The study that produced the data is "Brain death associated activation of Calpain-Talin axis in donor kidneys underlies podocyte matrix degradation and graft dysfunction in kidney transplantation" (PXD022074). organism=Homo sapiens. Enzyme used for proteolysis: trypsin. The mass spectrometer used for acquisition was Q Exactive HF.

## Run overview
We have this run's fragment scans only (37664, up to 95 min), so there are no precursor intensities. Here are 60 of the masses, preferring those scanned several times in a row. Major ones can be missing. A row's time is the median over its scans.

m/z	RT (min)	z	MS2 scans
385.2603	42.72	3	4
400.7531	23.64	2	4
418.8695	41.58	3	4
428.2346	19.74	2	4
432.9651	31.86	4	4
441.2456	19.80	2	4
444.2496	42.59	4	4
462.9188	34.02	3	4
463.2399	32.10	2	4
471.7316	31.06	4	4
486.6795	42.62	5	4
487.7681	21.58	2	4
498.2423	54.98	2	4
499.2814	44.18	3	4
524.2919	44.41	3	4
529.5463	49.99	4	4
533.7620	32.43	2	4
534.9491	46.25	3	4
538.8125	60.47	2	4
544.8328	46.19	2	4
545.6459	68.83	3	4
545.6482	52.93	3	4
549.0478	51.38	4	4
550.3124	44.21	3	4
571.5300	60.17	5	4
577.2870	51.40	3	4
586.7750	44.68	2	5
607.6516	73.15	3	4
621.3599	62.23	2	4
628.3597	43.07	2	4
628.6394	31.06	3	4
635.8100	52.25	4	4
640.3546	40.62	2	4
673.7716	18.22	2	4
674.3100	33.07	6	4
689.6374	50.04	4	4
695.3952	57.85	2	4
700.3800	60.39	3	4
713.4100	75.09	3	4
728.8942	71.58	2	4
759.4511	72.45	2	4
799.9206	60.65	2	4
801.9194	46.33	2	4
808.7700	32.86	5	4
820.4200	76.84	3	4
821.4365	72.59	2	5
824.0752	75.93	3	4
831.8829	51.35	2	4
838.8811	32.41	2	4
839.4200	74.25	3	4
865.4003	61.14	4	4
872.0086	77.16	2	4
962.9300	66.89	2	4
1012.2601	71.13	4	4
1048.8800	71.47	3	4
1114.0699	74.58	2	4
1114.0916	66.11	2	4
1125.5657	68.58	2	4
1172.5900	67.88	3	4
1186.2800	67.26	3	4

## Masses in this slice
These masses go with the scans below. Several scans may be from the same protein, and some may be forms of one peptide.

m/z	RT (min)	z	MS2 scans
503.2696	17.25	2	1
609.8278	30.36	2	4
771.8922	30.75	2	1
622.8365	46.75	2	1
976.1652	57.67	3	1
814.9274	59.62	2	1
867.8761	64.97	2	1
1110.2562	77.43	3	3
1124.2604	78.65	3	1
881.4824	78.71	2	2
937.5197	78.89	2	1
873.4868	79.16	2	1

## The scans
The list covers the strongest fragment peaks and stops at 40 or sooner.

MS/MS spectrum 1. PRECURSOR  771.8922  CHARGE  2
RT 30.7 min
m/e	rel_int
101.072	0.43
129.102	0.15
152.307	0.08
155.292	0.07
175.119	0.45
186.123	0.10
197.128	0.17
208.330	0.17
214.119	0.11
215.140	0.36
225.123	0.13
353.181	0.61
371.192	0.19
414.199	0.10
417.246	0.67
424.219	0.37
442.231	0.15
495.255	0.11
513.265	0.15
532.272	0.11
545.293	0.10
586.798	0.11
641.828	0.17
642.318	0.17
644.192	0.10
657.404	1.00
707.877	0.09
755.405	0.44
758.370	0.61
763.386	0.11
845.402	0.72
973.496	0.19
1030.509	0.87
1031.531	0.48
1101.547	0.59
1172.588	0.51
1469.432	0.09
Interpreted peaks:
* 101.072 = immonium Q
* 175.119 = y1
* 186.123 = int GK
* 215.140 = a2
* 225.123 = b2-H2O
* 353.181 = b3-H2O
* 371.192 = b3
* 414.199 = y7-H2O^2+
* 417.246 = y3
* 424.219 = b4-H2O
* 442.231 = b4
* 495.255 = b5-H2O
* 513.265 = b5
* 532.272 = y4
* 586.798 = y11^2+
* 641.828 = y12-H2O^2+
* 642.318 = y12-NH3^2+
* 758.370 = y6
* 763.386 = prec-NH3^2+
* 845.402 = y7
* 973.496 = y8
* 1030.509 = y9
* 1101.547 = y10
* 1172.588 = y11
Top candidate: ELQAAGKSPEDLER - 99%
Protein: Glucose-6-phosphate isomerase (GPI, P06744)

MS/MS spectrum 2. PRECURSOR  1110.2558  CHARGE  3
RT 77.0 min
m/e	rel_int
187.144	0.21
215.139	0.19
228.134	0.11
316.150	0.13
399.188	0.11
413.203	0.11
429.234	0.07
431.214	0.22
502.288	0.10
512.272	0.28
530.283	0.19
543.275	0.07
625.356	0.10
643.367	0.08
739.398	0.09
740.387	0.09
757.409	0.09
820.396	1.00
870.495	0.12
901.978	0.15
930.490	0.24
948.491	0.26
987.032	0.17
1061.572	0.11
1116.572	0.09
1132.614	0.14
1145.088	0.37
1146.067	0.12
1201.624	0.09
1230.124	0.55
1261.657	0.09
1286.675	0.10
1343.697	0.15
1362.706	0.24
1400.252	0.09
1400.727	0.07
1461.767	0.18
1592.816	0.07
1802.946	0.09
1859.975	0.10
Interpreted peaks:
* 187.144 = a2
* 215.139 = b2
* 228.134 = int IN
* 316.150 = int TDV
* 413.203 = b4-H2O
* 429.234 = int ITDV
* 431.214 = b4
* 502.288 = a5
* 512.272 = b5-H2O
* 530.283 = b5
* 625.356 = b6-H2O
* 643.367 = b6
* 739.398 = b7-H2O
* 740.387 = b7-NH3
* 757.409 = b7
* 820.396 = y8
* 870.495 = b8
* 901.978 = y17^2+
* 930.490 = y18^2+
* 948.491 = y9
* 987.032 = y19^2+
* 1061.572 = y10
* 1116.572 = y22^2+
* 1132.614 = y11
* 1145.088 = y23^2+
* 1201.624 = y24^2+
* 1261.657 = y12
* 1286.675 = y26^2+
* 1343.697 = y27^2+
* 1362.706 = y13
* 1400.252 = y28^2+
* 1461.767 = y14
* 1592.816 = y15
* 1802.946 = y17
* 1859.975 = y18
Top candidate: TITDVINIGIGGSDLGPLMVTEALKPYSSGGPR - 99%
Protein: Glucose-6-phosphate isomerase (GPI, P06744)

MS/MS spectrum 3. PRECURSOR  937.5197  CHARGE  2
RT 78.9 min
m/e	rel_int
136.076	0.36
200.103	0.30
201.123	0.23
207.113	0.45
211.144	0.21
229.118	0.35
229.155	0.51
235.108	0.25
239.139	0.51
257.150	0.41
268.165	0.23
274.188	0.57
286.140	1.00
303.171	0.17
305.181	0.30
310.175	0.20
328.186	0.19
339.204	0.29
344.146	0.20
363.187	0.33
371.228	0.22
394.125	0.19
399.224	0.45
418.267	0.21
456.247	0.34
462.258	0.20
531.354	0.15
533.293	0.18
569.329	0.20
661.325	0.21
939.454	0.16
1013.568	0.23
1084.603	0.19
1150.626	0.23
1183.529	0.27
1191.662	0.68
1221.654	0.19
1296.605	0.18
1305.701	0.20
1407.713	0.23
Interpreted peaks:
* 229.155 = a2
* 239.139 = b2-H2O
* 257.150 = b2
* 305.181 = y3
* 310.175 = b3-H2O
* 328.186 = b3
* 418.267 = y4
* 456.247 = b4
* 531.354 = y5
* 569.329 = b5
* 1191.662 = y11
* 1305.701 = y12
Top candidate: [+42.0106]-TLAQLNPESSLFIIASK - 85%
Protein: Glucose-6-phosphate isomerase (GPI, P06744)

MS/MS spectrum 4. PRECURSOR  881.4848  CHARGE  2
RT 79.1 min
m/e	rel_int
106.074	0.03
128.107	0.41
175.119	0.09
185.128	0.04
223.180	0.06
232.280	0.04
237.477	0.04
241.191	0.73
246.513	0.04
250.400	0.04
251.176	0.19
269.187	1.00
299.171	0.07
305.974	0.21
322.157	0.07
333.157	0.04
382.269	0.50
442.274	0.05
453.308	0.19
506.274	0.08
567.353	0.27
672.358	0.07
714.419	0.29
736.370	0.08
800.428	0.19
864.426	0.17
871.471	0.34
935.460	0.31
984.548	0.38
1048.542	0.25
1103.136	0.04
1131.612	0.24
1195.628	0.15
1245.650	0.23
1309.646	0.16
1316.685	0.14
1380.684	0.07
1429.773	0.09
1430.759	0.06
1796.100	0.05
Interpreted peaks:
* 128.107 = a1
* 175.119 = y1
* 185.128 = int LA
* 241.191 = a2
* 251.176 = b2-H2O
* 269.187 = b2
* 299.171 = int LAN
* 322.157 = y2
* 333.157 = int ANF
* 382.269 = b3
* 442.274 = y4-CH4SO
* 453.308 = b4
* 506.274 = y4
* 567.353 = b5
* 714.419 = b6
* 736.370 = y6
* 800.428 = y7-CH4SO
* 864.426 = y7
* 871.471 = y8-CH4SO
* 935.460 = y8
* 984.548 = y9-CH4SO
* 1048.542 = y9
* 1131.612 = y10-CH4SO
* 1195.628 = y10
* 1309.646 = y11
* 1380.684 = y12
* 1429.773 = y13-CH4SO
Top candidate: [+42.0106]-ILLANFLAQTEALM[+15.9949]R - 90%
Protein: Glucose-6-phosphate isomerase (GPI, P06744)

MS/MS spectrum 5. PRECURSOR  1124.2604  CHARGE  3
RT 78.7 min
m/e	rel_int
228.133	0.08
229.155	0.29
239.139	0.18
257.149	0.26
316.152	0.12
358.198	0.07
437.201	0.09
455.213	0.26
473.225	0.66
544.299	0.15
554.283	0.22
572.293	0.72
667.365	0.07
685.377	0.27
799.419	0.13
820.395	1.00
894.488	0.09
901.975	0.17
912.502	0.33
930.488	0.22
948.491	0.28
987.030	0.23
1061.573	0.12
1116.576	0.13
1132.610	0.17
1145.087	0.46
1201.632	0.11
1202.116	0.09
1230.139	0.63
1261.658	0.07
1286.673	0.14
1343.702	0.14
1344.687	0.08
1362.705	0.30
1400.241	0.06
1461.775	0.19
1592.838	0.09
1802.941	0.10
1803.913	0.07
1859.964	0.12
Compared with scan 2, this peptide measures about 42.01 Da heavier. Shared peaks include scan 2's y18^2+, y19^2+, y22^2+, y23^2+, y24^2+, y26^2+, y27^2+ and y28^2+. Moved by the same mass: that scan's b2 to 257.149, b4 to 473.225, b5 to 572.293, b6 to 685.377, b7 to 799.419.
Interpreted peaks:
* 228.133 = int IN
* 229.155 = a2
* 239.139 = b2-H2O
* 257.149 = b2
* 316.152 = int TDV
* 358.198 = b3
* 455.213 = b4-H2O
* 473.225 = b4
* 544.299 = a5
* 554.283 = b5-H2O
* 572.293 = b5
* 667.365 = b6-H2O
* 685.377 = b6
* 799.419 = b7
* 820.395 = y8
* 894.488 = b8-H2O
* 901.975 = y17^2+
* 912.502 = b8
* 930.488 = y18^2+
* 948.491 = y9
* 987.030 = y19^2+
* 1061.573 = y10
* 1116.576 = y22^2+
* 1132.610 = y11
* 1145.087 = y23^2+
* 1201.632 = y24^2+
* 1230.139 = y25^2+
* 1261.658 = y12
* 1286.673 = y26^2+
* 1343.702 = y27^2+
* 1344.687 = y13-H2O
* 1362.705 = y13
* 1400.241 = y28^2+
* 1461.775 = y14
* 1802.941 = y17
* 1859.964 = y18
Top candidate: [+42.0106]-TITDVINIGIGGSDLGPLMVTEALKPYSSGGPR - 90%
Protein: Glucose-6-phosphate isomerase (GPI, P06744)

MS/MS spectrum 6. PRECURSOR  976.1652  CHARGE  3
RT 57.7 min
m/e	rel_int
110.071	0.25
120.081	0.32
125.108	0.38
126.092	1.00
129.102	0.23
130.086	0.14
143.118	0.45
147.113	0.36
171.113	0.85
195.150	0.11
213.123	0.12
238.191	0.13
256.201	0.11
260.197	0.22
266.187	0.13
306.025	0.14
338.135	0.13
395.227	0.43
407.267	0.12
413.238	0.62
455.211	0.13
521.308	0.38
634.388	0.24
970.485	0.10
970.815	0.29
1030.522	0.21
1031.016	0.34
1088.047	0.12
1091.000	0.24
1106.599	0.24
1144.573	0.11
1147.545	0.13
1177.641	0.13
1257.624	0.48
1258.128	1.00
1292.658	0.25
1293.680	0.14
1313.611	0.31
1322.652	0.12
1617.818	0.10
Interpreted peaks:
* 110.071 = immonium H
* 120.081 = immonium F
* 129.102 = y1-H2O
* 130.086 = y1-NH3
* 143.118 = a1
* 147.113 = y1
* 171.113 = b1
* 256.201 = a2
* 260.197 = y2
* 266.187 = b2-H2O
* 395.227 = b3-H2O
* 407.267 = y3
* 413.238 = b3
* 455.211 = int PELD
* 521.308 = y4
* 634.388 = y5
* 970.485 = prec-NH3^3+
* 970.815 = prec-NH3^3+ M+1
* 1030.522 = y20^2+
* 1031.016 = y20^2+ M+1
* 1088.047 = y21^2+
* 1144.573 = y22^2+
* 1177.641 = y11
* 1257.624 = y24^2+
* 1258.128 = y24^2+ M+1
* 1313.611 = y25-NH3^2+
* 1617.818 = y15
Top candidate: [+42.0106]-KIEPELDGSAQVTSHDASTNGLINFIK - 90%
Protein: Glucose-6-phosphate isomerase (GPI, P06744)

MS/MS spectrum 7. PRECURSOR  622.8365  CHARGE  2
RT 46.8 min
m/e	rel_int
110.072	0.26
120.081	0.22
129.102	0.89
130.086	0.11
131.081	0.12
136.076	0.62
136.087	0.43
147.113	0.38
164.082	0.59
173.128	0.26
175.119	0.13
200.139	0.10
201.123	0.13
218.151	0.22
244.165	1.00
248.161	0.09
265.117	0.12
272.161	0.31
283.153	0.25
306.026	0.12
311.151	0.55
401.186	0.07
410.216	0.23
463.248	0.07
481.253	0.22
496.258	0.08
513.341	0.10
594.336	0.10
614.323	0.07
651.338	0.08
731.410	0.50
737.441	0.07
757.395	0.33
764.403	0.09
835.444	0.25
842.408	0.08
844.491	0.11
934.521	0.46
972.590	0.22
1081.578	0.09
Interpreted peaks:
* 110.072 = immonium H
* 120.081 = immonium F
* 129.102 = y1-H2O
* 130.086 = y1-NH3
* 136.087 = a1
* 147.113 = y1
* 164.082 = b1
* 173.128 = int LS-CO
* 201.123 = int LS
* 248.161 = y2
* 272.161 = int ALS
* 283.153 = a2
* 311.151 = b2
* 410.216 = b3
* 463.248 = y4
* 481.253 = b4
* 594.336 = b5
* 614.323 = prec-NH3^2+
* 651.338 = y6
* 764.403 = y7
* 835.444 = y8
* 934.521 = y9
* 1081.578 = y10
Top candidate: [+26.0157]-HFVALSTNTTK - 85%
Protein: Glucose-6-phosphate isomerase (GPI, P06744)

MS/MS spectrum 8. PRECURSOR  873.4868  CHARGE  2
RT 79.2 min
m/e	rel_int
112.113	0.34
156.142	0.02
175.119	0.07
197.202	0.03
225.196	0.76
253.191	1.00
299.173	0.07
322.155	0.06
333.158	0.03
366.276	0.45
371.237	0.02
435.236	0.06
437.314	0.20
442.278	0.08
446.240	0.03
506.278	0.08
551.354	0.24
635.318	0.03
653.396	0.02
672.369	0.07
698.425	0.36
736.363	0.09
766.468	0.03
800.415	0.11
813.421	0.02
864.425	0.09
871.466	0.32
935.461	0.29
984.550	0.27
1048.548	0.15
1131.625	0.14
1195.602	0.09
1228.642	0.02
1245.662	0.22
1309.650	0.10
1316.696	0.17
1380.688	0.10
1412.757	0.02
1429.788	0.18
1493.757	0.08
Against scan 4, the neutral mass is about 16.00 Da lighter. Shared peaks include scan 4's y4, y6, y7, y8, y9, y10, y11 and y12. Moved by the same mass: scan 4's b2 to 253.191, b3 to 366.276, b4 to 437.314, b5 to 551.354, b6 to 698.425.
Interpreted peaks:
* 112.113 = a1
* 175.119 = y1
* 225.196 = a2
* 253.191 = b2
* 299.173 = int LAN
* 322.155 = y2
* 333.158 = int ANF
* 366.276 = b3
* 371.237 = y3-CH4SO
* 435.236 = y3
* 437.314 = b4
* 442.278 = y4-CH4SO
* 446.240 = int LANF
* 506.278 = y4
* 551.354 = b5
* 635.318 = y5
* 672.369 = y6-CH4SO
* 698.425 = b6
* 736.363 = y6
* 864.425 = y7
* 871.466 = y8-CH4SO
* 935.461 = y8
* 984.550 = y9-CH4SO
* 1048.548 = y9
* 1195.602 = y10
* 1245.662 = y11-CH4SO
* 1309.650 = y11
* 1316.696 = y12-CH4SO
* 1380.688 = y12
* 1429.788 = y13-CH4SO
Top candidate: [+26.0157]-ILLANFLAQTEALM[+15.9949]R - 90%
Protein: Glucose-6-phosphate isomerase (GPI, P06744)

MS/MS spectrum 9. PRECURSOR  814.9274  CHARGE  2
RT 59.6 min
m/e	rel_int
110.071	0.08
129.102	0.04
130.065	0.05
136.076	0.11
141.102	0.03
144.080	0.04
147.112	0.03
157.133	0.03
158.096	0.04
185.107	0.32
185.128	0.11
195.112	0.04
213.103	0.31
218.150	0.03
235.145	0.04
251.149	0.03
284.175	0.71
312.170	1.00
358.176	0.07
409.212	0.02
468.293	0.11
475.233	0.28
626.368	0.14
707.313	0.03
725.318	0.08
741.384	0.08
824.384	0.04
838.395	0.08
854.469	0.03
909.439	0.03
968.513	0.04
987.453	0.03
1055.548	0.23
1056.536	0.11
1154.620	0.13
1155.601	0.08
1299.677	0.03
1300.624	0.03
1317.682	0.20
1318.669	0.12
Interpreted peaks:
* 110.071 = immonium H
* 129.102 = y1-H2O
* 136.076 = immonium Y
* 147.112 = y1
* 157.133 = int IA-CO
* 185.128 = int IA
* 218.150 = y2
* 251.149 = int HI
* 284.175 = a2
* 312.170 = b2
* 468.293 = y4
* 475.233 = b3
* 626.368 = y6
* 741.384 = y7
* 854.469 = y8
* 968.513 = y9
* 1055.548 = y10
* 1154.620 = y11
* 1299.677 = y12-H2O
* 1317.682 = y12
Top candidate: [+26.0157]-VWYVSNIDGTHIAK - 80%
Protein: Glucose-6-phosphate isomerase (GPI, P06744), if the peptide is right

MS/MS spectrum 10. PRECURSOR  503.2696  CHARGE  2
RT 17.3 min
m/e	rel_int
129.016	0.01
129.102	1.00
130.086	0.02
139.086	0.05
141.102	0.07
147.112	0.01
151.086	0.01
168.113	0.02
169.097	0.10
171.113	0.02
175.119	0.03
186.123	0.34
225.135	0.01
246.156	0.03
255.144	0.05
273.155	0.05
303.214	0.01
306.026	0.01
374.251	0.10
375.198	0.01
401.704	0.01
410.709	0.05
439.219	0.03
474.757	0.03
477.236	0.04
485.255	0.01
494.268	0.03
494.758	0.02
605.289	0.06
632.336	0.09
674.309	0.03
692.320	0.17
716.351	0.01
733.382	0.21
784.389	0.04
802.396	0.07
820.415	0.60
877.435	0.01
Interpreted peaks:
* 129.102 = y1-H2O
* 130.086 = y1-NH3
* 147.112 = y1
* 168.113 = b2-H2O
* 169.097 = b2-NH3
* 186.123 = b2
* 255.144 = b3-H2O
* 273.155 = b3
* 303.214 = y2
* 374.251 = y3
* 401.704 = y7-H2O^2+
* 410.709 = y7^2+
* 474.757 = y8^2+
* 494.268 = prec-H2O^2+
* 494.758 = prec-NH3^2+
* 632.336 = y5
* 716.351 = y6-NH3
* 733.382 = y6
* 802.396 = y7-H2O
* 820.415 = y7
Top candidate: GKSTEEARK - 99%
Protein: Glucose-6-phosphate isomerase (GPI, P06744)

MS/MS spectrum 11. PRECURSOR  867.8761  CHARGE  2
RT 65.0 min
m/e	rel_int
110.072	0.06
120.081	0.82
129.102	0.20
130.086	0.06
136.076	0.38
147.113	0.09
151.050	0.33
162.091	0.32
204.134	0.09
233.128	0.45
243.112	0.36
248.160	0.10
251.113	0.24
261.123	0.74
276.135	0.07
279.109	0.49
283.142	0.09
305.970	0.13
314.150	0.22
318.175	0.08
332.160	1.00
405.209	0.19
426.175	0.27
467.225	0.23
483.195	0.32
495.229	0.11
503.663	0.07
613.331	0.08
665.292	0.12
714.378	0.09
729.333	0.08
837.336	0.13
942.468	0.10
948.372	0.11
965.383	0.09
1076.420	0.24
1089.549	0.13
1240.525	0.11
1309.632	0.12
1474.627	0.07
Interpreted peaks:
* 120.081 = immonium F
* 129.102 = y1-H2O
* 130.086 = y1-NH3
* 136.076 = immonium Y
* 147.113 = y1
* 162.091 = a1
* 204.134 = y2
* 233.128 = a2
* 243.112 = b2-H2O
* 261.123 = b2
* 276.135 = int FQ
* 314.150 = b3-H2O
* 318.175 = y3
* 332.160 = b3
* 405.209 = y4
* 665.292 = y6
* 837.336 = y8
* 948.372 = y9-NH3
* 1240.525 = y11
* 1474.627 = y13
Top candidate: [+42.0106]-FAAYFQQGDMESNGK - 80%
Protein: Glucose-6-phosphate isomerase (GPI, P06744), if the peptide is right

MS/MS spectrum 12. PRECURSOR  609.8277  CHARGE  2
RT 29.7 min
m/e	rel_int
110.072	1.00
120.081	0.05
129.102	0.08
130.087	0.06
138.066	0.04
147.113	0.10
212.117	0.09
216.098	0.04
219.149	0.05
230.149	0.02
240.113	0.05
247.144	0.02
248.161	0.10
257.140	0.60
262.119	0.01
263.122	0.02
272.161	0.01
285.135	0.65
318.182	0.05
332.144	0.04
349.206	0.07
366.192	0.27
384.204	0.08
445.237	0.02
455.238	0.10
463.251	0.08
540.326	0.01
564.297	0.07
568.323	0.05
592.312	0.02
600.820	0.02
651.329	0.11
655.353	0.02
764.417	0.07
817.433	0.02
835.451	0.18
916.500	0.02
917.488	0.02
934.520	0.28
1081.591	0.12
Relative to scan 7, the neutral mass is about 26.02 Da lighter. Shared peaks include that scan's y1, y2, y4, y6, y7, y8, y9 and y10. Moved by the same mass: that scan's b2 to 285.135, b3 to 384.204, b4 to 455.238, b5 to 568.323.
Interpreted peaks:
* 110.072 = immonium H
* 120.081 = immonium F
* 129.102 = y1-H2O
* 130.087 = y1-NH3
* 147.113 = y1
* 216.098 = int TN
* 219.149 = int FV-CO
* 230.149 = y2-H2O
* 247.144 = int FV
* 248.161 = y2
* 257.140 = a2
* 272.161 = int ALS
* 285.135 = b2
* 318.182 = int FVA
* 349.206 = y3
* 366.192 = b3-H2O
* 384.204 = b3
* 445.237 = y4-H2O
* 455.238 = b4
* 463.251 = y4
* 540.326 = a5
* 564.297 = y5
* 568.323 = b5
* 600.820 = prec-H2O^2+
* 651.329 = y6
* 655.353 = b6
* 764.417 = y7
* 817.433 = y8-H2O
* 835.451 = y8
* 916.500 = y9-H2O
* 917.488 = y9-NH3
* 934.520 = y9
* 1081.591 = y10
Top candidate: HFVALSTNTTK - 99%
Protein: Glucose-6-phosphate isomerase (GPI, P06744)

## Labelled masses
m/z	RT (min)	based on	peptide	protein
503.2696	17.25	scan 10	GKSTEEARK	GPI
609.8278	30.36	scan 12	HFVALSTNTTK	GPI
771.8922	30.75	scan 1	ELQAAGKSPEDLER	GPI
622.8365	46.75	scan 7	[+26.0157]-HFVALSTNTTK	GPI
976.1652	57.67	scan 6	[+42.0106]-KIEPELDGSAQVTSHDASTNGLINFIK	GPI
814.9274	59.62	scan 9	[+26.0157]-VWYVSNIDGTHIAK (uncertain)	GPI, if the peptide is right
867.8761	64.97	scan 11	[+42.0106]-FAAYFQQGDMESNGK (uncertain)	GPI, if the peptide is right
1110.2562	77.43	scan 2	TITDVINIGIGGSDLGPLMVTEALKPYSSGGPR	GPI
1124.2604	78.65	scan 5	[+42.0106]-TITDVINIGIGGSDLGPLMVTEALKPYSSGGPR	GPI
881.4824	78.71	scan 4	[+42.0106]-ILLANFLAQTEALM[+15.9949]R	GPI
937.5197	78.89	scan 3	[+42.0106]-TLAQLNPESSLFIIASK	GPI
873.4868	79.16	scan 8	[+26.0157]-ILLANFLAQTEALM[+15.9949]R	GPI

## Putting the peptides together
- Scans 1, 2, 3, 4, 5, 6, 7, 8, 10 and 12: 7 peptides of Glucose-6-phosphate isomerase (GPI, P06744). These scans cover residues 148-180, 195-211, 242-252, 424-461 and 524-550 of its 558 residues. Scans 9 and 11 may belong here too.